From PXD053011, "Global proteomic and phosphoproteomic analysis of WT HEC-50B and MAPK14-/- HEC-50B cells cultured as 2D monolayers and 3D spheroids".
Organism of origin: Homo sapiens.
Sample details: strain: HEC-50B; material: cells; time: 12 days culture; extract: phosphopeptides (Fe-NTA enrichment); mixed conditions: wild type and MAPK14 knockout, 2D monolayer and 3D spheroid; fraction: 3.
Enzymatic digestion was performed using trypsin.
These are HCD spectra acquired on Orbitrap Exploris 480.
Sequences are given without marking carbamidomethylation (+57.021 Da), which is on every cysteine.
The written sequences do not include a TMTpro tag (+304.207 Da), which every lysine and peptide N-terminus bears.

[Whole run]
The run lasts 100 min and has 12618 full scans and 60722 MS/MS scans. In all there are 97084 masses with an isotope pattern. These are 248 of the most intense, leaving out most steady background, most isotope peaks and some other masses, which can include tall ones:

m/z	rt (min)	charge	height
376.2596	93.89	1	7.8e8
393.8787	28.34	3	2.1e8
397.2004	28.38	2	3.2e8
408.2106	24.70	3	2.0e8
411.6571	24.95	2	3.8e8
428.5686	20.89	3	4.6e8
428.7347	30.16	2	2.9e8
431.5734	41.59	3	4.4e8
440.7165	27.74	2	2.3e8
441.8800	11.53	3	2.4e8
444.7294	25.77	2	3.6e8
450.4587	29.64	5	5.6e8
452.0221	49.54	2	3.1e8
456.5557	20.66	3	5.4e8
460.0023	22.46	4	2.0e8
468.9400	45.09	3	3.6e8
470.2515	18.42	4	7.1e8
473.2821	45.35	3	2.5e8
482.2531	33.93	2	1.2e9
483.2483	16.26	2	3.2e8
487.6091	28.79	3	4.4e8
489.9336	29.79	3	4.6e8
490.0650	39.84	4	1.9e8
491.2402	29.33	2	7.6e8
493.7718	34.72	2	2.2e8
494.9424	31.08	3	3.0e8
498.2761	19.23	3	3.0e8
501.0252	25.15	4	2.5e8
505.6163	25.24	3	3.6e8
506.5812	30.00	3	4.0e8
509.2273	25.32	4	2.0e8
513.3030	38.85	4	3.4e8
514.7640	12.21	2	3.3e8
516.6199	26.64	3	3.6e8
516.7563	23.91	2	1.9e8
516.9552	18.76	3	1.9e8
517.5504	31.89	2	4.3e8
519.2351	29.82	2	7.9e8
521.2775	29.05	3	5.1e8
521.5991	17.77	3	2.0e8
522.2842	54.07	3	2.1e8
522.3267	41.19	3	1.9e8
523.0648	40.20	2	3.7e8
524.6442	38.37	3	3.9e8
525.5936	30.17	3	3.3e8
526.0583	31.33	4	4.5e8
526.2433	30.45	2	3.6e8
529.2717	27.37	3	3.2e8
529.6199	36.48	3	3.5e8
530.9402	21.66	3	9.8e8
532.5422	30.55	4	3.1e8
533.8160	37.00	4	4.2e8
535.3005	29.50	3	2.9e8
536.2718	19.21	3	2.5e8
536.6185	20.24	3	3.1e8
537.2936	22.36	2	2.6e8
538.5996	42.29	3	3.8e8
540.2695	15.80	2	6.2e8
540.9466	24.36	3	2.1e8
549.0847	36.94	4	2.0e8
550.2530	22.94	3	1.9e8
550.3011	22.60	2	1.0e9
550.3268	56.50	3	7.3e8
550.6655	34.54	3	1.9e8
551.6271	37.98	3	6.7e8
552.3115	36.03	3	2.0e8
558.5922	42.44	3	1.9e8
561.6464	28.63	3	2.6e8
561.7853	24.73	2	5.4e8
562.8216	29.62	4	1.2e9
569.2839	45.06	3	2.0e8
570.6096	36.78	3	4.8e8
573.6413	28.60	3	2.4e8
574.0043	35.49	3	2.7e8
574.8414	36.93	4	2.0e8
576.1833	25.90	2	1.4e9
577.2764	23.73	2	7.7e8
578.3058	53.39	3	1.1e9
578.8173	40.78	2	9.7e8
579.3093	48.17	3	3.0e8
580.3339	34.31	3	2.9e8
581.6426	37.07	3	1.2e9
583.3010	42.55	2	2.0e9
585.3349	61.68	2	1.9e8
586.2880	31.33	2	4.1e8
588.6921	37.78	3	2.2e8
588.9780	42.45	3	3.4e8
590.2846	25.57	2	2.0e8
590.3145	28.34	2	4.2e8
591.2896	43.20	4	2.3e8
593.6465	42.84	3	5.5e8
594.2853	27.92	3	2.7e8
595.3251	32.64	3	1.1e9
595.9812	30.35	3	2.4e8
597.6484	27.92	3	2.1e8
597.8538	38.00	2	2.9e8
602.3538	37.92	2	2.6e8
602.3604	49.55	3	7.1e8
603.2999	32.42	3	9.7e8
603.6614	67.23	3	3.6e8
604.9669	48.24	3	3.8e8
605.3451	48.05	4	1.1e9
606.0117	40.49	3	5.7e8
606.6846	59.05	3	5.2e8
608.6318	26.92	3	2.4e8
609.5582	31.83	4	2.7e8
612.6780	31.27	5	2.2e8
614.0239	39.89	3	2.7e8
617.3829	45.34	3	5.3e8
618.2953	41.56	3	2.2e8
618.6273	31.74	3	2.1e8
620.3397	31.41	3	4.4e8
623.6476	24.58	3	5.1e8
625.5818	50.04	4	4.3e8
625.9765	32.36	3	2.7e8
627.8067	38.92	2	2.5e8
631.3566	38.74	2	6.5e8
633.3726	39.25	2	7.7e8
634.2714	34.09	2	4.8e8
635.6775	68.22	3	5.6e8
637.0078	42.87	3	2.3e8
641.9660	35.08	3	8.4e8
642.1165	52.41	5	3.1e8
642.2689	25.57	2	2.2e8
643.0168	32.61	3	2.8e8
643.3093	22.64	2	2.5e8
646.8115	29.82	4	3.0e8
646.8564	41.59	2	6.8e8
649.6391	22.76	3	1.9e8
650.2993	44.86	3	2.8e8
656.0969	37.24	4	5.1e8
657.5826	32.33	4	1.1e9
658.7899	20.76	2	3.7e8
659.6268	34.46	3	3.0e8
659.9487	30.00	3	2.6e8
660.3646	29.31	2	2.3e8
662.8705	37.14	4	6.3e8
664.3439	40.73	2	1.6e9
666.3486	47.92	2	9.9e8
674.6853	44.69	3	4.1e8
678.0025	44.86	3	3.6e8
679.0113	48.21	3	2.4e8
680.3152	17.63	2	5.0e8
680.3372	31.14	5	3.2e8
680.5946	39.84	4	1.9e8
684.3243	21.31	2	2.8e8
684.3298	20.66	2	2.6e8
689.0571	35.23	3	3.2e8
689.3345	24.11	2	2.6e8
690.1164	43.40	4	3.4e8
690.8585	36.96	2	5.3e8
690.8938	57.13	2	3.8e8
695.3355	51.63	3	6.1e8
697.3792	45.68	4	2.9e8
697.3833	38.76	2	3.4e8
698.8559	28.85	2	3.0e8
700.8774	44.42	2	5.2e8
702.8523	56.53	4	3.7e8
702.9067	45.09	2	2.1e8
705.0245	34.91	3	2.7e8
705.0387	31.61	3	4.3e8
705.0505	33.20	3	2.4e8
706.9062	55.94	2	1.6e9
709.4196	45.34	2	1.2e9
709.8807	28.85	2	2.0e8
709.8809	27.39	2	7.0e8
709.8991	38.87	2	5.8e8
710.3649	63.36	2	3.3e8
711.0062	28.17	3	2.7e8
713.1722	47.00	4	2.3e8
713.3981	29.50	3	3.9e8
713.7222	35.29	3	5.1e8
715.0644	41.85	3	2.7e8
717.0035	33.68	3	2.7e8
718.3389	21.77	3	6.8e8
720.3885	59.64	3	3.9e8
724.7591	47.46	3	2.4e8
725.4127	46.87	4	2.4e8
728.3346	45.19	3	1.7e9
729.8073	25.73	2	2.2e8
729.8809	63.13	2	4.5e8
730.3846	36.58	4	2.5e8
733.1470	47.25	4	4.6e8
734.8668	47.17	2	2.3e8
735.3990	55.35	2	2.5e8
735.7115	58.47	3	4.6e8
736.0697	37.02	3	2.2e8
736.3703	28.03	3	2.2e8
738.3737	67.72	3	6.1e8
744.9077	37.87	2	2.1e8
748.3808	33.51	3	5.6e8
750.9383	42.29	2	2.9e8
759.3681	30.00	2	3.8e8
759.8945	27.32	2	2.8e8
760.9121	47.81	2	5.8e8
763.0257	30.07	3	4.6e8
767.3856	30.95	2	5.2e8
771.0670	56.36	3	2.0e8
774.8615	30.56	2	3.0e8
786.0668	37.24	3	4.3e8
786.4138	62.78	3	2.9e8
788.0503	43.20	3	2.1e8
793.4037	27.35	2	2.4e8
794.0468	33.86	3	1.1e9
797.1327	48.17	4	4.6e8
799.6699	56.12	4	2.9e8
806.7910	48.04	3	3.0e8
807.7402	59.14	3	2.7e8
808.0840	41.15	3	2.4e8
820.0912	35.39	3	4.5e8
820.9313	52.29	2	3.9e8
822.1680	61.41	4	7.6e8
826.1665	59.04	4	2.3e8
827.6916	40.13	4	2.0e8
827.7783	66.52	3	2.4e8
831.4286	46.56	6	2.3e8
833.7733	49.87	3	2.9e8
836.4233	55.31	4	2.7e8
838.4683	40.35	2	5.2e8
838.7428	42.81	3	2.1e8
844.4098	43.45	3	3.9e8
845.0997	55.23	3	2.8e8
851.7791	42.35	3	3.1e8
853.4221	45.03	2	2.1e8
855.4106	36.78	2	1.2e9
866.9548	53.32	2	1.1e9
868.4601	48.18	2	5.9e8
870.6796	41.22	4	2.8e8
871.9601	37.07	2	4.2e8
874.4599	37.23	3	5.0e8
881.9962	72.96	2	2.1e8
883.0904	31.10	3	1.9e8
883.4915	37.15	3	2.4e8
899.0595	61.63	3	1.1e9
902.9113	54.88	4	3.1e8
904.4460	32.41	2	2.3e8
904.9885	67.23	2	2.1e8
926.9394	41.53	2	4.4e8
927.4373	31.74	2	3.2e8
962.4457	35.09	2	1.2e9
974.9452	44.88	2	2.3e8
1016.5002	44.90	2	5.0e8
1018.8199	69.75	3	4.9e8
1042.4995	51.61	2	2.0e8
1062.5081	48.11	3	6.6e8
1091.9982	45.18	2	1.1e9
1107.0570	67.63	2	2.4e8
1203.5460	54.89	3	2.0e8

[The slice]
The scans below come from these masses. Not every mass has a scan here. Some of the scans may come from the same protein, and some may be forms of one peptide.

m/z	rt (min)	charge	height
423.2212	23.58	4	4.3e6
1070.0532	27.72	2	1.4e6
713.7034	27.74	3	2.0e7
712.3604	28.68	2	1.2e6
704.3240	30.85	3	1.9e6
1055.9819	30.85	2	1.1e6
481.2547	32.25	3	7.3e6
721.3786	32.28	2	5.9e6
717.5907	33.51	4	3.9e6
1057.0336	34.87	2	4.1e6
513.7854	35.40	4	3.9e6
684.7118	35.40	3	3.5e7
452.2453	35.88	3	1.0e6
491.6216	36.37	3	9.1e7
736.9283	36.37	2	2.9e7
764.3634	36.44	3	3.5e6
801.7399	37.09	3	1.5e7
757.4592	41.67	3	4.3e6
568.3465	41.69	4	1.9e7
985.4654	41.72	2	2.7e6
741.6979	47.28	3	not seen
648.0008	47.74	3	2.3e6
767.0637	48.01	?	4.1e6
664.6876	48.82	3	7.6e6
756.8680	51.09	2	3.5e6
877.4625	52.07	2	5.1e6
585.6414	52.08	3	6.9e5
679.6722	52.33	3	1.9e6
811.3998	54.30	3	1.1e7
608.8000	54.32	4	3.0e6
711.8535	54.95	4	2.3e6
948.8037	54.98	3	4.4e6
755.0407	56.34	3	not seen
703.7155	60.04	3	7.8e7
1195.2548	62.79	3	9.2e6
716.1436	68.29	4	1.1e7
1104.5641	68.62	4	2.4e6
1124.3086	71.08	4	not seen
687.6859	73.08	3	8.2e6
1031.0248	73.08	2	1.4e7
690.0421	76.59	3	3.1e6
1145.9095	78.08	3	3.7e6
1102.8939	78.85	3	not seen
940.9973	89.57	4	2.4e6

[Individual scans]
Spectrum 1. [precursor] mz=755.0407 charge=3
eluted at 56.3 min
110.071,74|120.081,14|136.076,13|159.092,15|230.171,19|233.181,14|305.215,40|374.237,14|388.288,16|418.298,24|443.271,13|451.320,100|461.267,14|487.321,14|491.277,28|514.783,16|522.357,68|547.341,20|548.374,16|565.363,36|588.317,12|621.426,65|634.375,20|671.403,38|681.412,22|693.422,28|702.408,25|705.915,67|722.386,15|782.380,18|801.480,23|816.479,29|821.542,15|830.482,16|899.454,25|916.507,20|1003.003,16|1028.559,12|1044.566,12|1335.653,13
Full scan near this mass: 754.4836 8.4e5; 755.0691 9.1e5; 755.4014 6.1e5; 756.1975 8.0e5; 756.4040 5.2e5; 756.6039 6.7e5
Fragment assignments:
110.071 immonium H
120.081 immonium F
305.215 tag ion
418.298 b(1)
451.320 y(1)
547.341 b(2)
565.363 y(2)
634.375 b(3)
693.422 y(3)
722.386 prec-H3PO4+++
816.479 b(5)-H3PO4
830.482 y(4)
1028.559 b(7)-H3PO4
1335.653 b(9)-H3PO4
Top hit: IESLS[+79.9663]PDFCHQNK - 0.99
Protein: WD repeat and coiled-coil-containing protein (WDCP, Q9H6R7)

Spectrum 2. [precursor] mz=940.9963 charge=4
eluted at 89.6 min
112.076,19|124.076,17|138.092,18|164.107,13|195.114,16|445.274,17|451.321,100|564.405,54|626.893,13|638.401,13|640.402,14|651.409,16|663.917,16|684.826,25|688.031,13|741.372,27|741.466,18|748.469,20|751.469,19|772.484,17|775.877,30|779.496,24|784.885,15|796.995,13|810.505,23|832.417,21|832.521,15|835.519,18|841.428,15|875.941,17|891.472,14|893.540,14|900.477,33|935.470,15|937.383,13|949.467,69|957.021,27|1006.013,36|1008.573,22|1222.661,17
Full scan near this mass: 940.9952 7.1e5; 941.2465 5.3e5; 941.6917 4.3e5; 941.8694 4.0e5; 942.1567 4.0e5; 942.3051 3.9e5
Fragment assignments:
445.274 b(2)-H3PO4
451.321 y(1)
564.405 y(2)
684.826 b(9)++
741.372 b(10)++
775.877 b(11)-H2O++
779.496 y(4)
784.885 b(11)++
832.417 b(12)-H2O++
841.428 b(12)++
875.941 b(13)-H2O++
893.540 y(5)
900.477 b(14)-H3PO4++
949.467 b(14)++
957.021 b(15)-H3PO4++
1006.013 b(15)++
1008.573 y(6)
1222.661 y(8)
Top hit: AS[+79.9663]PTRDLENLSLSELIAETIDVDNSQIK selected as M+1 - 0.85; or something unlisted - 0.15
Protein: Isoform 2 of HBS1-like protein (HBS1L, Q9Y450-2)

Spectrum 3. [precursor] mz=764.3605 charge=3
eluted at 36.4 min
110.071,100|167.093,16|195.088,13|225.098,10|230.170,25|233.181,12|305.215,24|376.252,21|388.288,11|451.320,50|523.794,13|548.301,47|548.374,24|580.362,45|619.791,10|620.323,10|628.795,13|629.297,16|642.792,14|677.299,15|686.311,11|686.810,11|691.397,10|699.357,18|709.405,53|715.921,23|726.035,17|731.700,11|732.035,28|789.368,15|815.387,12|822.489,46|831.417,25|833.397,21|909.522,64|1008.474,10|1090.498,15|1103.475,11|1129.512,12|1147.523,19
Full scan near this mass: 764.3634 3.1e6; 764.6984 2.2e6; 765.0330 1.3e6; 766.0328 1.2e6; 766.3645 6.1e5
Fragment assignments:
110.071 immonium H
167.093 internal GH-CO
195.088 internal GH
225.098 internal HS
305.215 tag ion
376.252 b(1)
451.320 y(1)
523.794 y(6)++
548.301 b(3)
580.362 y(2)
642.792 b(10)-H3PO4++
686.311 b(11)-H3PO4++
686.810 b(11)-H3PO4++ isotope
691.397 y(3)-H2O
709.405 y(3)
731.700 prec-H3PO4+++
822.489 y(4)
833.397 b(6)-H3PO4
909.522 y(5)
1090.498 b(8)-H3PO4
1147.523 b(9)-H3PO4
Top hit: AGDTS[+79.9663]DQEGHSLEEK - 0.75; or AGDT[+79.9663]SDQEGHSLEEK - 0.25
The peaks do not settle the modification site.
Protein: ETS-related transcription factor Elf-4 (ELF4, Q99607)

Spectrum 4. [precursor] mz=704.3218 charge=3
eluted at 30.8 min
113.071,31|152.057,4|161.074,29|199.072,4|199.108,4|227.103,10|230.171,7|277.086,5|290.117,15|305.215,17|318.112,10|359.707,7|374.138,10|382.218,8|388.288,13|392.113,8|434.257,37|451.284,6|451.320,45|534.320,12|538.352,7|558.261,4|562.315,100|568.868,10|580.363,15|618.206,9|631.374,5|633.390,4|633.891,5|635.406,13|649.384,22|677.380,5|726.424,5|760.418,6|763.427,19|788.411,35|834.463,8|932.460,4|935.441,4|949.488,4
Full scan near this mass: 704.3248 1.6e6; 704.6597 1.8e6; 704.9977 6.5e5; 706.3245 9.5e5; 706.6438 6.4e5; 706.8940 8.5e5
Fragment assignments:
199.108 internal PE-CO
227.103 internal PE
277.086 internal EM[+15.9949]
305.215 tag ion
374.138 internal PEM[+15.9949]
382.218 y(4)-H3PO4++
392.113 internal M[+15.9949]ED
434.257 b(1)
451.320 y(1)
534.320 a(2)
562.315 b(2)
580.363 y(2)
618.206 internal PEM[+15.9949]ED
631.374 a(3)
649.384 y(3)-H3PO4
760.418 a(4)
763.427 y(4)-H3PO4
788.411 b(4)
834.463 y(5)-H3PO4
935.441 b(5)
949.488 y(6)-H3PO4
Top hit: EQPEM[+15.9949]EDANS[+79.9663]EK - 0.99
Protein: Serine/threonine-protein kinase PRP4 homolog (PRP4K, Q13523)

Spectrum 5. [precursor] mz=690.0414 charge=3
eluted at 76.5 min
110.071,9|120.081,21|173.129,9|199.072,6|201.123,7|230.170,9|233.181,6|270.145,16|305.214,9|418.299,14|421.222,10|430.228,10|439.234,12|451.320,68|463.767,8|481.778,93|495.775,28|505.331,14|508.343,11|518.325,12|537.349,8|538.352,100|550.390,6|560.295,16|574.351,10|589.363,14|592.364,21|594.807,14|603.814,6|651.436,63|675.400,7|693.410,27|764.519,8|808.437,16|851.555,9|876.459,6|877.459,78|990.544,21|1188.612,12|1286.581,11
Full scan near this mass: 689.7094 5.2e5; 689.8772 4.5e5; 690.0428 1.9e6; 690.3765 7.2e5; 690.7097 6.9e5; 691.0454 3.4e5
Fragment assignments:
173.129 internal SL-CO
201.123 internal SL
305.214 tag ion
418.299 b(1)
451.320 y(1)
505.331 b(2)
538.352 y(2)
574.351 b(3)-H2O
592.364 b(3)
651.436 y(3)
675.400 b(4)-H2O
693.410 b(4)
764.519 y(4)
808.437 b(5)
851.555 y(5)
877.459 b(6)-H3PO4
990.544 b(7)-H3PO4
1286.581 b(9)-H2O
Top hit: LSSTDS[+79.9663]LESLLSK - 0.99
Protein: Isoform 2 of HBS1-like protein (HBS1L, Q9Y450-2)

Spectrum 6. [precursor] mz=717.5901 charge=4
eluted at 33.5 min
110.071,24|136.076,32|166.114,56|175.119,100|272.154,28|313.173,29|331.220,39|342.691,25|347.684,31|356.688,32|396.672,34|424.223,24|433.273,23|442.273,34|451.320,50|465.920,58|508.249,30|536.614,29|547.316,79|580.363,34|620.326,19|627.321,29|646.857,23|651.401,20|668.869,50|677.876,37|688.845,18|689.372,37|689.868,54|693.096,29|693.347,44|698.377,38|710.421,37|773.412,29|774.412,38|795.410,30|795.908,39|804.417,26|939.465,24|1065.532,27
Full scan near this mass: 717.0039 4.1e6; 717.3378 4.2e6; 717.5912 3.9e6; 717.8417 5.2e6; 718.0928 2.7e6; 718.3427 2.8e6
Fragment assignments:
110.071 immonium H
136.076 immonium Y
166.114 y(2)++
175.119 y(1)
272.154 y(4)++
313.173 b(4)-H3PO4++
331.220 y(2)
356.688 b(5)-H3PO4++
396.672 b(5)-H2O++
442.273 b(1)
465.920 y(12)+++
536.614 y(14)+++
689.372 y(12)-H2O++
689.868 y(12)-NH3++
693.096 prec-H3PO4++++
693.347 prec-H3PO4++++ isotope
698.377 y(12)++
795.410 y(14)-H2O++
795.908 y(14)-NH3++
804.417 y(14)++
939.465 y(17)-NH3++
Top hit: HGS[+79.9663]GSYGTEPDARPASQLEPDRR - 0.70; or HGSGS[+79.9663]YGTEPDARPASQLEPDRR - 0.15; or something unlisted - 0.15
The peaks do not settle the modification site.
Protein: BAR/IMD domain-containing adapter protein 2-like 2 (BAIAP2L2, Q6UXY1)

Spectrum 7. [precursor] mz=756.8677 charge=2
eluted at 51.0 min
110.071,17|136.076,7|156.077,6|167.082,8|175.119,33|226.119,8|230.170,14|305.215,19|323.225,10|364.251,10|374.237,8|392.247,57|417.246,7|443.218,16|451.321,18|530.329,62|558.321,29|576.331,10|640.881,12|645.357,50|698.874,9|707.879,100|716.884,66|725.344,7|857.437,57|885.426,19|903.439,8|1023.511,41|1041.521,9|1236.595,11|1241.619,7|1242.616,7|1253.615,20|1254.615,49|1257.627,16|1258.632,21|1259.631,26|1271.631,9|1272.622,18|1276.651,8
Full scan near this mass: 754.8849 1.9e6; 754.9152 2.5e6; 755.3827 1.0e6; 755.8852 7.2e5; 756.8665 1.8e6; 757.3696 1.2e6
Fragment assignments:
175.119 y(1)
305.215 tag ion
364.251 a(1)
392.247 b(1)
417.246 y(3)
530.329 y(4)
558.321 b(3)-H3PO4
645.357 y(5)
707.879 prec-H3PO4++
857.437 y(7)
885.426 b(6)-H3PO4
1023.511 y(9)-H3PO4
Top hit: SPS[+79.9663]PDDILER - 0.98
Protein: Serine/threonine-protein kinase PRP4 homolog (PRP4K, Q13523)

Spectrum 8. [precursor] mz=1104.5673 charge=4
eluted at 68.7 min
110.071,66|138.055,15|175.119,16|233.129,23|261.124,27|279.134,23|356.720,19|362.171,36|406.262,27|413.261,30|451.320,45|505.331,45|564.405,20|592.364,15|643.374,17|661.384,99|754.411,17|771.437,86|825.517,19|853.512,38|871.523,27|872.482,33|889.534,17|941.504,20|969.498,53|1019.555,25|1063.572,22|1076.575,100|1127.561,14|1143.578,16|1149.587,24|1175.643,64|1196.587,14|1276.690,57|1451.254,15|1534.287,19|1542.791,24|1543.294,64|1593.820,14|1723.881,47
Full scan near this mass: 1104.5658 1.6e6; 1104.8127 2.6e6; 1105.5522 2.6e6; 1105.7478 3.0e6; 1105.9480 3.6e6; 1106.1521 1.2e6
Fragment assignments:
110.071 immonium H
175.119 y(1)
233.129 internal PY-CO
261.124 internal PY
362.171 internal PYT
406.262 b(1)
505.331 b(2)
592.364 b(3)
661.384 b(4)-H3PO4
754.411 y(7)-NH3
771.437 y(7)
871.523 b(6)-H3PO4
872.482 y(8)
941.504 a(6)
969.498 b(6)
1019.555 y(9)
1076.575 y(10)
1175.643 y(11)
1276.690 y(12)
1534.287 y(30)-NH3++
1542.791 y(30)++
1543.294 y(30)++ isotope
Top hit: TVSS[+79.9663]PIPYTPSPSSSRPISPGLSYASHTVGFTPPTSLTR selected as M+1 - 0.90
Protein: Coiled-coil domain-containing protein 6 (CCDC6, Q16204)

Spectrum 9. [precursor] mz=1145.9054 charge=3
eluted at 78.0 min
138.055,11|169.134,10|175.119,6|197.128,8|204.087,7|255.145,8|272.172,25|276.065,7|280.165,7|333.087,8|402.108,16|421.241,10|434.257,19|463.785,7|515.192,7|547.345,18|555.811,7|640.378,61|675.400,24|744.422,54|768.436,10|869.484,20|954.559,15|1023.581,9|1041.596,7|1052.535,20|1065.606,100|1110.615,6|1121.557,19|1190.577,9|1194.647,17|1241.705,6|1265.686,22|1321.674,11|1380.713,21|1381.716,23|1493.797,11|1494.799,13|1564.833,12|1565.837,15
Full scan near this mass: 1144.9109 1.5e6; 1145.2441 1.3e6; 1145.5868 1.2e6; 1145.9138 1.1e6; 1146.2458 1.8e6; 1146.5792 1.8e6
Fragment assignments:
169.134 internal PV-CO
175.119 y(1)
197.128 internal PV
255.145 y(2)-NH3
272.172 y(2)
276.065 internal CD
333.087 internal CDG
434.257 b(1)
547.345 b(2)
640.378 y(6)
675.400 b(3)
744.422 b(4)-H3PO4
768.436 y(7)
869.484 y(8)
954.559 b(6)-H3PO4
1041.596 b(7)-H3PO4
1052.535 b(6)
1065.606 y(10)
1121.557 b(7)-H2O
1194.647 y(11)
1241.705 b(9)-H3PO4
1265.686 y(12)
1321.674 b(9)-H2O
1380.713 y(13)
1381.716 y(13) isotope
1493.797 y(14)
1494.799 y(14) isotope
1564.833 y(15)
1565.837 y(15) isotope
Top hit: EIQS[+79.9663]PLSSICDGSIALDAEPVTQPASLPR - 0.99
Protein: WD repeat and coiled-coil-containing protein (WDCP, Q9H6R7)

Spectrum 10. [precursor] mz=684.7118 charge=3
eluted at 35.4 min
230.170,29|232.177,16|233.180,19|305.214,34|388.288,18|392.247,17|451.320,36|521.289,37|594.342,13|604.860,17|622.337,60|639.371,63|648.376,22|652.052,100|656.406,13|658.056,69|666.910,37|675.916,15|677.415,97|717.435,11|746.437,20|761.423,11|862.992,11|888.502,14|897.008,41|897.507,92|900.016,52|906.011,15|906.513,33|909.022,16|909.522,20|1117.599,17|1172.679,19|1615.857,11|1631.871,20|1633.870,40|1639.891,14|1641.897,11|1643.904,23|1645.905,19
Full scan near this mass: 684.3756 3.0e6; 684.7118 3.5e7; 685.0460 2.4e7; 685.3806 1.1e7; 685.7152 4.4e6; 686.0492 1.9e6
Fragment assignments:
305.214 tag ion
392.247 b(1)
451.320 y(1)
521.289 b(2)
594.342 a(3)
604.860 b(6)++
622.337 b(3)
639.371 b(7)-H3PO4++
652.052 prec-H3PO4+++
666.910 y(7)-H3PO4++
677.415 y(3)
717.435 y(8)-H3PO4++
746.437 y(4)-H3PO4
Top hit: SETPGKS[+79.9663]PEK - 0.99
Protein: Ribosomal L1 domain-containing protein 1 (RSL1D1, O76021)

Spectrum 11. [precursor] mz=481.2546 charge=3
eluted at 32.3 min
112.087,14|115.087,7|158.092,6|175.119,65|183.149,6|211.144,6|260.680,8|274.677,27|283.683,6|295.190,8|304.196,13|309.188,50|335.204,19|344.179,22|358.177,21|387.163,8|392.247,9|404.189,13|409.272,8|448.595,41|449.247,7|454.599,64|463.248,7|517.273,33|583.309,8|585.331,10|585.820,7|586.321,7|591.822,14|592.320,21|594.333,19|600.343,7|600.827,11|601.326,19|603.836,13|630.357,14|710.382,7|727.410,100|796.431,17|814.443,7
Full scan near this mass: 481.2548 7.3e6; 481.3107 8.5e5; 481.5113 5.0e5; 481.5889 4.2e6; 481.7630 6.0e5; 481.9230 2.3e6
Fragment assignments:
112.087 immonium R-NH3
158.092 y(1)-NH3
175.119 y(1)
183.149 internal PL-CO
211.144 internal PL
274.677 b(2)++
309.188 b(3)-H3PO4++
358.177 b(3)++
387.163 y(3)-NH3
392.247 b(1)
404.189 y(3)
448.595 prec-H3PO4+++
463.248 b(5)++
517.273 y(4)
585.331 b(8)-H3PO4++
630.357 y(5)
710.382 y(6)-NH3
727.410 y(6)
796.431 y(7)-H3PO4
Top hit: SRS[+79.9663]PLLNDR - 0.99
Protein: Serine/threonine-protein kinase PRP4 homolog (PRP4K, Q13523)

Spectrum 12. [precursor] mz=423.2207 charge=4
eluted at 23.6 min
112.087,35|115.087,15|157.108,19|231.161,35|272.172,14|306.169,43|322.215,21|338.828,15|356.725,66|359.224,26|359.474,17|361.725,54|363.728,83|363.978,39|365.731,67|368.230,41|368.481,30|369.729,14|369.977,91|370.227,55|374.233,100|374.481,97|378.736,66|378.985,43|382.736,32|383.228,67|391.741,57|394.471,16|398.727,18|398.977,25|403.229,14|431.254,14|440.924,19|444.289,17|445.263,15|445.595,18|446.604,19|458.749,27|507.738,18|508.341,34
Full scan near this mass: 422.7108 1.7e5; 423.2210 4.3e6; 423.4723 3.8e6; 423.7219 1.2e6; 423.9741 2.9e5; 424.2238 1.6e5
Fragment assignments:
112.087 immonium R-NH3
157.108 y(1)-H2O
231.161 b(1)++
272.172 y(2)
322.215 b(3)-H2O++
365.731 b(4)-H3PO4++
382.736 y(6)-H3PO4++
398.727 prec-H3PO4++++
398.977 prec-H3PO4++++ isotope
Top hit: RLSS[+79.9663]PRT[+79.9663]RPR - 0.45; or RLS[+79.9663]S[+79.9663]PRTRPR - 0.40; or RLS[+79.9663]SPRT[+79.9663]RPR - 0.05
The peaks do not settle the modification site.
Protein: Serine/threonine-protein kinase PRP4 homolog (PRP4K, Q13523)

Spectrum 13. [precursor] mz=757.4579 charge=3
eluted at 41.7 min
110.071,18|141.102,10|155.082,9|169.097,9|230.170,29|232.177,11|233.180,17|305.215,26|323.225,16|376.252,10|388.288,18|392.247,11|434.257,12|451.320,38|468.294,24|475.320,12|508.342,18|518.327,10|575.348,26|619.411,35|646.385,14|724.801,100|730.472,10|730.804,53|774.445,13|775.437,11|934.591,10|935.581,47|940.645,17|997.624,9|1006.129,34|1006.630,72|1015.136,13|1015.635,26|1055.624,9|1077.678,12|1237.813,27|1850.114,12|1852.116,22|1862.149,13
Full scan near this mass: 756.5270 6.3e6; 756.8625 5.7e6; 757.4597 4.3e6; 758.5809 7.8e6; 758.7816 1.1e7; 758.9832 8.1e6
Fragment assignments:
305.215 tag ion
434.257 b(1)
451.320 y(1)
468.294 b(3)-H3PO4++
619.411 y(6)++
724.801 prec-H3PO4+++
935.581 b(3)-H3PO4
940.645 y(3)
1237.813 y(6)
Top hit: EKS[+79.9663]PSLGKK - 0.98
Protein: Ribosomal L1 domain-containing protein 1 (RSL1D1, O76021)

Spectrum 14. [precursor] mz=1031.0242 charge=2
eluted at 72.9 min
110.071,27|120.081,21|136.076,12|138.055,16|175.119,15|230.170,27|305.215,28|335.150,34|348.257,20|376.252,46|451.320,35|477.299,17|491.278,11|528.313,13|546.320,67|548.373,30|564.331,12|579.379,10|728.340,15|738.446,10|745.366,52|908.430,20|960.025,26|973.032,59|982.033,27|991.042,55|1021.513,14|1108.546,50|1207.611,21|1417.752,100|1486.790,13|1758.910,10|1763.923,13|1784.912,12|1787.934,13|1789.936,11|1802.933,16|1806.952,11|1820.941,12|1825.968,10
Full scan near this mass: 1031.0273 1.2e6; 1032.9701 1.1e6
Fragment assignments:
136.076 immonium Y
175.119 y(1)
305.215 tag ion
335.150 y(2)
348.257 a(1)
376.252 b(1)
477.299 b(2)
546.320 b(3)-H3PO4
728.340 y(6)-NH3
745.366 y(6)
908.430 y(7)
982.033 prec-H3PO4++
1021.513 y(8)
1108.546 y(9)
1207.611 y(10)
1417.752 y(12)
Top hit: ATS[+79.9663]PLVSLYPALECR - 0.99
Protein: OTU domain-containing protein 5 (OTUD5, Q96G74)

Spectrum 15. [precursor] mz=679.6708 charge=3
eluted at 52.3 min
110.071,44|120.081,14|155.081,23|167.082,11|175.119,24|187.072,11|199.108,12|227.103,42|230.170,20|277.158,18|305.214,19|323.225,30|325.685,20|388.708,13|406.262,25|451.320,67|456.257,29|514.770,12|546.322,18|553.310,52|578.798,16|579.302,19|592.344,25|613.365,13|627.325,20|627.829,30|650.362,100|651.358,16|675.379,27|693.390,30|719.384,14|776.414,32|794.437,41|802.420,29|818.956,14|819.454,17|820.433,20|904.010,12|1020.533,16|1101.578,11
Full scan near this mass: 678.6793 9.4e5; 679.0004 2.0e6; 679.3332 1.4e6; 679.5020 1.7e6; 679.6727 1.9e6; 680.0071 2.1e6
Fragment assignments:
175.119 y(1)
199.108 internal TP
227.103 internal PE
277.158 y(5)++
305.214 tag ion
325.685 y(6)++
406.262 b(1)
456.257 y(4)
553.310 y(5)
592.344 b(2)
650.362 y(6)
675.379 b(3)-H2O
693.390 b(3)
719.384 y(7)-H3PO4
794.437 b(4)
820.433 y(8)-H3PO4
1020.533 b(6)
Top hit: TWTTPEVTS[+79.9663]PPPSPR - 0.98
Protein: Rab9 effector protein with kelch motifs (RABEPK, Q7Z6M1)

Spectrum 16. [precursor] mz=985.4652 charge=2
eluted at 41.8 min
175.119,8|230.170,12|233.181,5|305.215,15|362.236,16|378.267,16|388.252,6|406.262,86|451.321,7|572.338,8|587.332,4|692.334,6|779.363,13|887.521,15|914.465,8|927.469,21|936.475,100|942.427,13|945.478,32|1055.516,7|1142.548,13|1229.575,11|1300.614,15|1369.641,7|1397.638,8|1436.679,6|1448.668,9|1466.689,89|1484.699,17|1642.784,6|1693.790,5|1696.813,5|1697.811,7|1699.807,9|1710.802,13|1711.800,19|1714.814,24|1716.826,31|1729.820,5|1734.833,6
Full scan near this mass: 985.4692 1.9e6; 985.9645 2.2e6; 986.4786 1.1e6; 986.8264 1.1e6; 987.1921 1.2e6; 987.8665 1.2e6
Fragment assignments:
175.119 y(1)
305.215 tag ion
378.267 a(1)
406.262 b(1)
572.338 b(3)-H3PO4
692.334 y(7)
779.363 y(8)
936.475 prec-H3PO4++
942.427 y(9)
1055.516 y(10)
1142.548 y(11)
1229.575 y(12)
1300.614 y(13)
1369.641 y(14)-H3PO4
1466.689 y(15)-H3PO4
1697.811 b(15)-H3PO4
Top hit: TPS[+79.9663]ASSLYSGSAQSSR - 0.90; or T[+79.9663]PSASSLYSGSAQSSR - 0.05
The peaks do not settle the modification site.
Protein: BAR/IMD domain-containing adapter protein 2-like 2 (BAIAP2L2, Q6UXY1)

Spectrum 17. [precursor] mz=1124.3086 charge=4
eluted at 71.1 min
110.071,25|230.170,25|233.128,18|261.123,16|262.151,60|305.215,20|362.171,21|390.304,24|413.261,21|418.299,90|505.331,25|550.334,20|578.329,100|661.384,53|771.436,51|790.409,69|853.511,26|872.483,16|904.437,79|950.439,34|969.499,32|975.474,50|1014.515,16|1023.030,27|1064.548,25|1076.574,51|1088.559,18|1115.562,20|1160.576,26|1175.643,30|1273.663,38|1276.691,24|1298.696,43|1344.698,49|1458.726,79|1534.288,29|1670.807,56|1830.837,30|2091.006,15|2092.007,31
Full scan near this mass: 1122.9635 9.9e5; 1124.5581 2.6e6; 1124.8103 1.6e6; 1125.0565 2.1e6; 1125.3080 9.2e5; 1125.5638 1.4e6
Fragment assignments:
110.071 immonium H
305.215 tag ion
362.171 internal PYT
505.331 b(2)
661.384 b(4)-H3PO4
771.436 y(7)
872.483 y(8)
969.499 b(6)
1076.574 y(10)
1088.559 y(21)++
1175.643 y(11)
1276.691 y(12)
Top hit: TVSS[+79.9663]PIPYTPS[+79.9663]PSSSRPISPGLSYASHTVGFTPPTSLTR - 0.40; or TVSS[+79.9663]PIPYTPSPS[+79.9663]SSRPISPGLSYASHTVGFTPPTSLTR - 0.10; or TVS[+79.9663]SPIPYTPS[+79.9663]PSSSRPISPGLSYASHTVGFTPPTSLTR - 0.05; or something unlisted - 0.45
The peaks do not settle the modification site.
Protein: Coiled-coil domain-containing protein 6 (CCDC6, Q16204), if the peptide is right

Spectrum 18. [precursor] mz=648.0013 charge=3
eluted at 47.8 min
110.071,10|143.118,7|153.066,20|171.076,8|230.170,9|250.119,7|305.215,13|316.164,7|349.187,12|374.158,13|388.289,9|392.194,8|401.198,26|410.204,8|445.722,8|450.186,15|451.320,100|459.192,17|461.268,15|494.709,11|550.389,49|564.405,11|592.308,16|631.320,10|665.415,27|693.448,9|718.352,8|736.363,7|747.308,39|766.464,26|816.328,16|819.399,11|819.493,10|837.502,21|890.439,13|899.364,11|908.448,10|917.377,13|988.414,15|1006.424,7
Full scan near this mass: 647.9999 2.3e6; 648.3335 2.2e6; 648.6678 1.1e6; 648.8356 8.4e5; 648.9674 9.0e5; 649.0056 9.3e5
Fragment assignments:
305.215 tag ion
451.320 y(1)
461.268 b(2)-H3PO4
550.389 y(2)
592.308 b(3)-H3PO4
665.415 y(3)
736.363 b(5)-H3PO4
747.308 b(4)
766.464 y(4)
816.328 b(5)-H2O
819.493 y(5)-H2O
837.502 y(5)
908.448 b(7)-H3PO4
917.377 b(6)-H2O
988.414 b(7)-H2O
1006.424 b(7)
Top hit: SS[+79.9663]MGSTAVATDVK - 0.70; or S[+79.9663]SMGSTAVATDVK - 0.30
The peaks do not settle the modification site.
Protein: BAR/IMD domain-containing adapter protein 2-like 2 (BAIAP2L2, Q6UXY1)

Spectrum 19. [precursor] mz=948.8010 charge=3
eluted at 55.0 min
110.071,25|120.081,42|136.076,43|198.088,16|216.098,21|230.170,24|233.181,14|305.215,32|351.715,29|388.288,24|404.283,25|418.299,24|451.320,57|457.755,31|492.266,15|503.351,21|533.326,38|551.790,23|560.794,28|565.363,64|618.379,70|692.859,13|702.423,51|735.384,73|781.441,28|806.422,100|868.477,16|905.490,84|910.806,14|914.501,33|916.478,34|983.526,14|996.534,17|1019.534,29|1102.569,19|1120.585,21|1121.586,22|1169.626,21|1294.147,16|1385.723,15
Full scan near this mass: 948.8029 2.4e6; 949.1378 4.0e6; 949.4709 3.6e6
Fragment assignments:
110.071 immonium H
198.088 internal NT-H2O
216.098 internal NT
305.215 tag ion
351.715 y(3)++
418.299 b(1)
451.320 y(1)
457.755 y(5)++
492.266 y(6)-H3PO4++
533.326 b(2)
565.363 y(2)
692.859 y(10)-H3PO4++
702.423 y(3)
735.384 b(4)
806.422 b(5)
905.490 b(6)
914.501 y(5)
983.526 y(6)-H3PO4
1019.534 b(7)
1102.569 b(8)-H2O
1120.585 b(8)
1121.586 b(8) isotope
1169.626 y(8)-H3PO4
Top hit: LDSDAVNTIESQSVS[+79.9663]PDHNK - 0.99
Protein: tRNA dimethylallyltransferase (TRIT1, Q9H3H1)

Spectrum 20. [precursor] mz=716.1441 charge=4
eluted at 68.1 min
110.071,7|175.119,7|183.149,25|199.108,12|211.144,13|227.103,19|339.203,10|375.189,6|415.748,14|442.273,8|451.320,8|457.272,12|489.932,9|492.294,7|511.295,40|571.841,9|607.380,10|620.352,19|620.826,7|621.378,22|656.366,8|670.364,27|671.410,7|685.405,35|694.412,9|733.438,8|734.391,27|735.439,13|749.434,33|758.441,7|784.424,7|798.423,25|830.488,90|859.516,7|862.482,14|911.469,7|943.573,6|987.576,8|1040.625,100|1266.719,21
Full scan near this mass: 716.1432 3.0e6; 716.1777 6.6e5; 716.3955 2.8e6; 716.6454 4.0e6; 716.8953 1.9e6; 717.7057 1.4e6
Fragment assignments:
110.071 immonium H
175.119 y(1)
183.149 internal PL-CO
199.108 internal PE-CO
211.144 internal PL
227.103 internal PE
339.203 internal PIQ
415.748 y(7)++
442.273 b(1)
489.932 b(10)+++
492.294 y(4)
511.295 b(2)-H3PO4
571.841 b(8)-H3PO4++
620.352 y(5)
620.826 b(8)++
621.378 b(9)-H3PO4++
670.364 b(9)++
685.405 b(10)-H3PO4++
733.438 y(6)
734.391 b(10)++
749.434 b(11)-H3PO4++
798.423 b(11)++
830.488 y(7)
862.482 b(13)-H3PO4++
911.469 b(13)++
943.573 y(8)
1040.625 y(9)
1266.719 y(11)
Top hit: HS[+79.9663]PAPRPLVQQPEPLPIQVAFR - 0.99
Protein: Rho family-interacting cell polarization regulator 1 (RIPOR1, Q6ZS17)

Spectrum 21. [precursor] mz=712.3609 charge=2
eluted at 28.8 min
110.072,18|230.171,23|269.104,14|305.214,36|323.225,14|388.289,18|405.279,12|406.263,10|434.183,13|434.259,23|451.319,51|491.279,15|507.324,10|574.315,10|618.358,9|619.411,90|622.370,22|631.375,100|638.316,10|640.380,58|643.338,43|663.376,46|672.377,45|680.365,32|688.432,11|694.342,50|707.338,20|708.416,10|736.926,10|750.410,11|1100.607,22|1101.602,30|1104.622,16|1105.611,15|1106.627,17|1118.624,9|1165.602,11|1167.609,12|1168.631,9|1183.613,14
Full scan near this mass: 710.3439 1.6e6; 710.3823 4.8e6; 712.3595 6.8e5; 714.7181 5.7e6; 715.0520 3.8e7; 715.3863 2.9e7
Fragment assignments:
305.214 tag ion
406.263 a(1)
434.259 b(1)
451.319 y(1)
491.279 b(2)
574.315 b(3)-CH4SO
619.411 y(3)
638.316 b(3)
663.376 prec-H3PO4++
680.365 prec-CH4SO++
688.432 y(4)-H3PO4
707.338 b(4)-H3PO4
Top hit: EGM[+15.9949]S[+79.9663]PAK - 0.99
Protein: Serine/threonine-protein kinase PRP4 homolog (PRP4K, Q13523)

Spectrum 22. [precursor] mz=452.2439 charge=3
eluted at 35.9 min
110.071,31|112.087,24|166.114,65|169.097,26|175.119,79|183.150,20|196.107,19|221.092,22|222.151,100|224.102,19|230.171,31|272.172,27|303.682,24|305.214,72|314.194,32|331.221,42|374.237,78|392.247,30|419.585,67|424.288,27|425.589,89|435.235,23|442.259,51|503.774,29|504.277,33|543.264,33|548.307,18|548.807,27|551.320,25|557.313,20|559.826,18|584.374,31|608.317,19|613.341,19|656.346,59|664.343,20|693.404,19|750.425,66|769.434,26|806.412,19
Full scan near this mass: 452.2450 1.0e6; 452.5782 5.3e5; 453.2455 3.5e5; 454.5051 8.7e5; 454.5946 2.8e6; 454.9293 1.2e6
Fragment assignments:
112.087 immonium R-NH3
166.114 y(2)++
175.119 y(1)
305.214 tag ion
314.194 y(2)-NH3
331.221 y(2)
419.585 prec-H3PO4+++
442.259 y(7)++
543.264 y(4)-NH3
584.374 b(3)-H3PO4
656.346 y(5)-NH3
664.343 b(3)-H2O
769.434 y(6)-NH3
Top hit: S[+79.9663]PLLNDRR - 0.99
Protein: Serine/threonine-protein kinase PRP4 homolog (PRP4K, Q13523)

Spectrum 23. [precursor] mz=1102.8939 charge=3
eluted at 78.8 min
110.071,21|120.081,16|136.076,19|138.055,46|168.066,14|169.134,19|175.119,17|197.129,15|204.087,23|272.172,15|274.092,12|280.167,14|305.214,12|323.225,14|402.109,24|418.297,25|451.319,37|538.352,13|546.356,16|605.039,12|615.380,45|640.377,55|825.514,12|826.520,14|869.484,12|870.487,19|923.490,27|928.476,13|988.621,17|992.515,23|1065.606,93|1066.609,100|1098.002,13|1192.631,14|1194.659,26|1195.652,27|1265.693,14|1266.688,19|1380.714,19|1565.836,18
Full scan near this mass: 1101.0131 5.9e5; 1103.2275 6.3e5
Relative to scan 9, this peptide measures about 129.03 Da lighter. Shared peaks include scan 9's y(1), y(2), y(6), y(8), y(10), y(11), y(12) and y(13). Moved by the same mass: scan 9's b(3) to 546.356 (b(2) here), b(6) to 923.490 (b(5) here).
Fragment assignments:
169.134 internal PV-CO
175.119 y(1)
197.129 internal PV
272.172 y(2)
305.214 tag ion
418.297 b(1)
546.356 b(2)
615.380 b(3)-H3PO4
640.377 y(6)
825.514 b(5)-H3PO4
869.484 y(8)
923.490 b(5)
992.515 b(6)-H2O
1065.606 y(10)
1066.609 y(10) isotope
1192.631 b(8)-H2O
1194.659 y(11)
1195.652 y(11) isotope
1265.693 y(12)
1266.688 y(12) isotope
1380.714 y(13)
Top hit: IQS[+79.9663]PLSSICDGSIALDAEPVTQPASLPR - 0.90
Protein: WD repeat and coiled-coil-containing protein (WDCP, Q9H6R7)

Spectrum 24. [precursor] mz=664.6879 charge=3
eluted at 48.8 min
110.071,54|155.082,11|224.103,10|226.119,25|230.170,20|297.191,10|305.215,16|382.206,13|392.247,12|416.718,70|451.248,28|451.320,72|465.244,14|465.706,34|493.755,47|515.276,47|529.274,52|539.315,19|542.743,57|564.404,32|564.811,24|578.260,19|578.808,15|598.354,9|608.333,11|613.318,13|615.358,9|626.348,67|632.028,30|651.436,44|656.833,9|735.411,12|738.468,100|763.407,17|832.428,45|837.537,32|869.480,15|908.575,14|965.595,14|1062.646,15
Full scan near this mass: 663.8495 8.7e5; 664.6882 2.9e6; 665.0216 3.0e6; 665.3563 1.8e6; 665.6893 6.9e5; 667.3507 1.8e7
Fragment assignments:
110.071 immonium H
155.082 internal PG
226.119 internal PGA
305.215 tag ion
382.206 b(4)++
392.247 b(1)
416.718 b(5)-H3PO4++
451.320 y(1)
465.244 b(6)-H3PO4++
465.706 b(5)++
493.755 b(7)-H3PO4++
529.274 b(8)-H3PO4++
539.315 b(2)
542.743 b(7)++
564.404 y(2)
578.260 b(8)++
578.808 b(9)-H3PO4++
598.354 a(3)
608.333 b(3)-H2O
626.348 b(3)
632.028 prec-H3PO4+++
651.436 y(3)
735.411 a(4)
738.468 y(4)
763.407 b(4)
832.428 b(5)-H3PO4
837.537 y(5)
908.575 y(6)
965.595 y(7)
1062.646 y(8)
Top hit: SFSHS[+79.9663]PGAVSSLK - 0.99
Protein: WD repeat and coiled-coil-containing protein (WDCP, Q9H6R7)

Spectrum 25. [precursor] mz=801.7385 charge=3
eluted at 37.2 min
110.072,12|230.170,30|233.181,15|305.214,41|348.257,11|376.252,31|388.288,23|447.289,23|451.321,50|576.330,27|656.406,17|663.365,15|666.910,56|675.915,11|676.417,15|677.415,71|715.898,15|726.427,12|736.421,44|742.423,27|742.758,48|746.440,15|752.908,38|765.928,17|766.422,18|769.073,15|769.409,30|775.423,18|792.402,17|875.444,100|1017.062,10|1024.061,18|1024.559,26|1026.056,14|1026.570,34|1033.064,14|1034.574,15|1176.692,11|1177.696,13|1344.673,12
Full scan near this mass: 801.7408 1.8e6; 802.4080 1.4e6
Fragment assignments:
305.214 tag ion
348.257 a(1)
376.252 b(1)
447.289 b(2)
451.321 y(1)
576.330 b(3)
663.365 b(4)
666.910 y(7)-H3PO4++
677.415 y(3)
715.898 y(7)++
746.440 y(4)-H3PO4
769.073 prec-H3PO4+++
769.409 prec-H3PO4+++ isotope
792.402 b(5)
875.444 b(6)-H3PO4
Top hit: AAESET[+79.9663]PGKS[+79.9663]PEK - 0.98
Protein: Ribosomal L1 domain-containing protein 1 (RSL1D1, O76021)

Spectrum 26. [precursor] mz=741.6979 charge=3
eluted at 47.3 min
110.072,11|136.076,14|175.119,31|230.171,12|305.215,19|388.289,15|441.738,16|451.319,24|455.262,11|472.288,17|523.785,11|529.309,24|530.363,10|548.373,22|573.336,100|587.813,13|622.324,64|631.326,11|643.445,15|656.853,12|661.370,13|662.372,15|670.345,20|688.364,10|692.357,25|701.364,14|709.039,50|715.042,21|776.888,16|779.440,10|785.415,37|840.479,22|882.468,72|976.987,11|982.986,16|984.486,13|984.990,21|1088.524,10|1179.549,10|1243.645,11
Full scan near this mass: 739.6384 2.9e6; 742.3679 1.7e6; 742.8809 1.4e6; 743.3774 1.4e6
Fragment assignments:
136.076 immonium Y
175.119 y(1)
305.215 tag ion
441.738 y(8)++
455.262 y(4)-NH3
472.288 y(4)
523.785 b(6)++
573.336 y(5)
587.813 b(7)++
622.324 b(8)-H3PO4++
688.364 y(6)
709.039 prec-H3PO4+++
776.888 b(11)-H3PO4++
779.440 b(4)-NH3
785.415 y(7)
882.468 y(8)
1243.645 b(8)-H3PO4
Top hit: RFSTYSQS[+79.9663]PPDTPSLR - 0.99
Protein: Rho family-interacting cell polarization regulator 1 (RIPOR1, Q6ZS17)

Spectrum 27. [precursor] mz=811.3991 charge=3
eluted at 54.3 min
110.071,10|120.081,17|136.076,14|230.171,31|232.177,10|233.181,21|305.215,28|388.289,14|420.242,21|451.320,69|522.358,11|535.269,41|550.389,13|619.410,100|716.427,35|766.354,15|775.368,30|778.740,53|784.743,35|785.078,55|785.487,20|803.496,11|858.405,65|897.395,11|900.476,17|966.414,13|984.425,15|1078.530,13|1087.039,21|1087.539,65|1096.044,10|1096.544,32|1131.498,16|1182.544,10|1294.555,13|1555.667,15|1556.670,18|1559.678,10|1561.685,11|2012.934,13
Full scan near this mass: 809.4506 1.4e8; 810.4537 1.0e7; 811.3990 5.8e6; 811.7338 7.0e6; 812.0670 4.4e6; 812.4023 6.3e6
Fragment assignments:
120.081 immonium F
136.076 immonium Y
305.215 tag ion
420.242 b(1)
451.320 y(1)
522.358 y(2)
535.269 b(2)
619.410 y(3)
766.354 b(5)
775.368 b(11)++
778.740 prec-H3PO4+++
785.487 y(5)-H3PO4
858.405 b(13)-H3PO4++
897.395 b(6)
900.476 y(14)-H3PO4++
966.414 b(7)-H2O
984.425 b(7)
1131.498 b(8)
1294.555 b(9)
2012.934 y(15)
Top hit: DDGSSMSFYVRPS[+79.9663]PAK - 0.99
Protein: Telomeric repeat-binding factor 2-interacting protein 1 (TERF2IP, Q9NYB0)

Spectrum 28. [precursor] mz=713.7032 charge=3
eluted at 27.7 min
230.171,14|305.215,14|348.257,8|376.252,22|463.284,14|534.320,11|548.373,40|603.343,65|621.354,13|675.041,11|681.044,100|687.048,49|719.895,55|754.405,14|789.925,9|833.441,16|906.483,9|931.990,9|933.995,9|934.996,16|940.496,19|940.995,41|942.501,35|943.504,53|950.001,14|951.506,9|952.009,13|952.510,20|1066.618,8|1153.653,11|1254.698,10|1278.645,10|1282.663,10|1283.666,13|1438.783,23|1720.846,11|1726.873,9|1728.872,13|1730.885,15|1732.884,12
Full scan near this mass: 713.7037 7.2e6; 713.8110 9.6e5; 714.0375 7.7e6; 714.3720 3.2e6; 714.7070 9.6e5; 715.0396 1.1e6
Fragment assignments:
305.215 tag ion
348.257 a(1)
376.252 b(1)
463.284 b(2)
534.320 b(3)
548.373 y(2)
603.343 b(4)-H3PO4
681.044 prec-H3PO4+++
719.895 y(11)++
754.405 y(12)-H3PO4++
789.925 y(13)-H3PO4++
833.441 y(14)-H3PO4++
1066.618 y(7)
1153.653 y(8)
1254.698 y(9)
1438.783 y(11)
Top hit: ASAS[+79.9663]PSTSSTSSRPK - 0.95
Protein: Phosphatase and actin regulator 2 (PHACTR2, O75167)

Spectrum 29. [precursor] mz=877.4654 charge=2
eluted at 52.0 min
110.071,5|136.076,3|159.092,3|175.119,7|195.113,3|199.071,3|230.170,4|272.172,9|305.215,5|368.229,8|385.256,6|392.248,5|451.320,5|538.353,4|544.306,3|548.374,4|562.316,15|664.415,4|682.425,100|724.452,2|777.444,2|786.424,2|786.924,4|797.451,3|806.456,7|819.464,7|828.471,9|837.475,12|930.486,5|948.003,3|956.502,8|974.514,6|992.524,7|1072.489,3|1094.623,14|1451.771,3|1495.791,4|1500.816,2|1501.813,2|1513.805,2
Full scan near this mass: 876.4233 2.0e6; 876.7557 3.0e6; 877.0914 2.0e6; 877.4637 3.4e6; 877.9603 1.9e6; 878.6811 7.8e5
Fragment assignments:
175.119 y(1)
305.215 tag ion
368.229 y(3)-NH3
385.256 y(3)
392.248 b(1)
562.316 b(3)-H3PO4
664.415 y(6)-H2O
682.425 y(6)
797.451 y(7)
828.471 prec-H3PO4++
974.514 b(7)-H3PO4
1072.489 b(7)
1094.623 y(10)
Top hit: STS[+79.9663]PVTDPSIPIR - 0.85; or something unlisted - 0.15
Protein: ETS-related transcription factor Elf-4 (ELF4, Q99607)

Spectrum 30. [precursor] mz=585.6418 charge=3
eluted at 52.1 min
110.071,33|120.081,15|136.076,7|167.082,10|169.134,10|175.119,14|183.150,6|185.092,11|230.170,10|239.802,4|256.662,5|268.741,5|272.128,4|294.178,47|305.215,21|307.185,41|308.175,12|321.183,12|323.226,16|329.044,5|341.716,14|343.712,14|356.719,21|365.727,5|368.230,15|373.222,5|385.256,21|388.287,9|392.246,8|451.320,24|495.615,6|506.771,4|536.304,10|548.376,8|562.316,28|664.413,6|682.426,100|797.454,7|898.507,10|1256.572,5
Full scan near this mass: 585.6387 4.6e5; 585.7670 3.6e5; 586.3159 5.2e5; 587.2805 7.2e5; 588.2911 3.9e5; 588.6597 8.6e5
Fragment assignments:
175.119 y(1)
305.215 tag ion
341.716 y(6)++
368.230 y(3)-NH3
385.256 y(3)
392.246 b(1)
562.316 b(3)-H3PO4
664.413 y(6)-H2O
682.426 y(6)
797.454 y(7)
898.507 y(8)
1256.572 b(9)
Top hit: STS[+79.9663]PVTDPSIPIR selected as M+1 - 0.80; or ST[+79.9663]SPVTDPSIPIR selected as M+1 - 0.15
The peaks do not settle the modification site.
Protein: ETS-related transcription factor Elf-4 (ELF4, Q99607)

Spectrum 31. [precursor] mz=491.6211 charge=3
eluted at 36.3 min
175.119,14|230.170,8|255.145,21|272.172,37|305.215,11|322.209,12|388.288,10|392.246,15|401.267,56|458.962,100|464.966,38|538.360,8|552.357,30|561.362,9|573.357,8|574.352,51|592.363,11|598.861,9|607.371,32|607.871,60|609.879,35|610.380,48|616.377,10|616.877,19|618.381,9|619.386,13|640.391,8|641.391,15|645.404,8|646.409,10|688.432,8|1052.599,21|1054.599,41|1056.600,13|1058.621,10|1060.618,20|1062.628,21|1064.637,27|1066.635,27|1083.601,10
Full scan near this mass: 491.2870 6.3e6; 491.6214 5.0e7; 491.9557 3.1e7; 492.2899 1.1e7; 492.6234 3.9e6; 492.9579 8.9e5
Fragment assignments:
175.119 y(1)
255.145 y(2)-NH3
272.172 y(2)
305.215 tag ion
392.246 b(1)
401.267 y(4)++
458.962 prec-H3PO4+++
552.357 b(5)-H3PO4++
574.352 b(3)-H3PO4
Top hit: SLS[+79.9663]PKPR - 0.99
Protein: Serine/threonine-protein kinase PRP4 homolog (PRP4K, Q13523)

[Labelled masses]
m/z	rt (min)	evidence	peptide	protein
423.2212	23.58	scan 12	RLSS[+79.9663]PRT[+79.9663]RPR (site uncertain)	PRP4K
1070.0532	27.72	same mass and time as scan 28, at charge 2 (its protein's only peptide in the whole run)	ASAS[+79.9663]PSTSSTSSRPK	PHACTR2 (rests on one peptide)
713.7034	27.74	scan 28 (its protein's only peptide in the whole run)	ASAS[+79.9663]PSTSSTSSRPK	PHACTR2 (rests on one peptide)
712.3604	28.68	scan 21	EGM[+15.9949]S[+79.9663]PAK	PRP4K
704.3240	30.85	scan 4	EQPEM[+15.9949]EDANS[+79.9663]EK	PRP4K
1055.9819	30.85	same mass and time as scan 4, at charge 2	EQPEM[+15.9949]EDANS[+79.9663]EK	PRP4K
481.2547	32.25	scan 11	SRS[+79.9663]PLLNDR	PRP4K
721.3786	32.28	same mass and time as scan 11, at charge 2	SRS[+79.9663]PLLNDR	PRP4K
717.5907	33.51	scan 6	HGS[+79.9663]GSYGTEPDARPASQLEPDRR (site uncertain)	BAIAP2L2
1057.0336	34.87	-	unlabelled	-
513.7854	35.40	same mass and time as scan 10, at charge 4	SETPGKS[+79.9663]PEK	RSL1D1
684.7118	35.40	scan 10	SETPGKS[+79.9663]PEK	RSL1D1
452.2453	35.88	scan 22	S[+79.9663]PLLNDRR	PRP4K
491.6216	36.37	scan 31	SLS[+79.9663]PKPR	PRP4K
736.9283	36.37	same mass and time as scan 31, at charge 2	SLS[+79.9663]PKPR	PRP4K
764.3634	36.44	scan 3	AGDTS[+79.9663]DQEGHSLEEK (site uncertain)	ELF4
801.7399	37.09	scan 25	AAESET[+79.9663]PGKS[+79.9663]PEK	RSL1D1
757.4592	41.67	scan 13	EKS[+79.9663]PSLGKK	RSL1D1
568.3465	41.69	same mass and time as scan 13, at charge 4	EKS[+79.9663]PSLGKK	RSL1D1
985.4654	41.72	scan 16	TPS[+79.9663]ASSLYSGSAQSSR (site uncertain)	BAIAP2L2
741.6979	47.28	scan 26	RFSTYSQS[+79.9663]PPDTPSLR	RIPOR1
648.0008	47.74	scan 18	SS[+79.9663]MGSTAVATDVK (site uncertain)	BAIAP2L2
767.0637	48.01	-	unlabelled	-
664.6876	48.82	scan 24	SFSHS[+79.9663]PGAVSSLK	WDCP
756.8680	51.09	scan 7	SPS[+79.9663]PDDILER	PRP4K
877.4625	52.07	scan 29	STS[+79.9663]PVTDPSIPIR	ELF4
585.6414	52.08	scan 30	STS[+79.9663]PVTDPSIPIR selected as M+1 (site uncertain)	ELF4
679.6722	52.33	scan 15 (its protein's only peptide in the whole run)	TWTTPEVTS[+79.9663]PPPSPR	RABEPK (rests on one peptide)
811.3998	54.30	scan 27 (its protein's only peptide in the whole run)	DDGSSMSFYVRPS[+79.9663]PAK	TERF2IP (rests on one peptide)
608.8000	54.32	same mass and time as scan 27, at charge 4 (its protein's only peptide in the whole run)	DDGSSMSFYVRPS[+79.9663]PAK	TERF2IP (rests on one peptide)
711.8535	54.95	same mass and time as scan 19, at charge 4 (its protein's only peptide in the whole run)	LDSDAVNTIESQSVS[+79.9663]PDHNK	TRIT1 (rests on one peptide)
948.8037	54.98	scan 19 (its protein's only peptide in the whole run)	LDSDAVNTIESQSVS[+79.9663]PDHNK	TRIT1 (rests on one peptide)
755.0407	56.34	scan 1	IESLS[+79.9663]PDFCHQNK	WDCP
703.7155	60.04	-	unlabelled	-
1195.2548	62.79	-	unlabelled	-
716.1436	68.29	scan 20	HS[+79.9663]PAPRPLVQQPEPLPIQVAFR	RIPOR1
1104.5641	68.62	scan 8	TVSS[+79.9663]PIPYTPSPSSSRPISPGLSYASHTVGFTPPTSLTR selected as M+1	CCDC6
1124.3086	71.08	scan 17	TVSS[+79.9663]PIPYTPS[+79.9663]PSSSRPISPGLSYASHTVGFTPPTSLTR (only a guess)	CCDC6, if the peptide is right
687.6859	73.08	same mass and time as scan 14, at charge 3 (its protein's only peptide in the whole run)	ATS[+79.9663]PLVSLYPALECR	OTUD5 (rests on one peptide)
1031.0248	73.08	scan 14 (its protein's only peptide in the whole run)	ATS[+79.9663]PLVSLYPALECR	OTUD5 (rests on one peptide)
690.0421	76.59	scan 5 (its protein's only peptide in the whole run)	LSSTDS[+79.9663]LESLLSK	HBS1L (rests on one peptide)
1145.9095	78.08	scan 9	EIQS[+79.9663]PLSSICDGSIALDAEPVTQPASLPR	WDCP
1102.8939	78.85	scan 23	IQS[+79.9663]PLSSICDGSIALDAEPVTQPASLPR	WDCP
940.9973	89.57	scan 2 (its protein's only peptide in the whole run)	AS[+79.9663]PTRDLENLSLSELIAETIDVDNSQIK selected as M+1	HBS1L (rests on one peptide)

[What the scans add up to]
- Scans 1, 9, 23 and 24: 4 peptides of WD repeat and coiled-coil-containing protein (WDCP, Q9H6R7). These scans cover residues 464-476, 498-526 and 686-698 of its 721 residues.
- Scans 2 and 5: 2 peptides of Isoform 2 of HBS1-like protein (HBS1L, Q9Y450-2). These scans cover residues 244-256 and 443-470 of its 632 residues.
- Scans 3, 29 and 30: 2 peptides of ETS-related transcription factor Elf-4 (ELF4, Q99607). These scans cover residues 147-161 and 186-198 of its 663 residues.
- Scans 4, 7, 11, 12, 21, 22 and 31: 7 peptides of Serine/threonine-protein kinase PRP4 homolog (PRP4K, Q13523). These scans cover residues 11-22, 90-96, 354-360, 366-375, 408-417 and 578-587 of its 1007 residues.
- Scans 6, 16 and 18: 3 peptides of BAR/IMD domain-containing adapter protein 2-like 2 (BAIAP2L2, Q6UXY1). These scans cover residues 270-292, 297-312 and 477-489 of its 529 residues.
- Scans 10, 13 and 25: 3 peptides of Ribosomal L1 domain-containing protein 1 (RSL1D1, O76021). These scans cover residues 418-430 and 441-449 of its 490 residues.
- Scans 20 and 26: 2 peptides of Rho family-interacting cell polarization regulator 1 (RIPOR1, Q6ZS17). These scans cover residues 344-359 and 400-421 of its 1223 residues.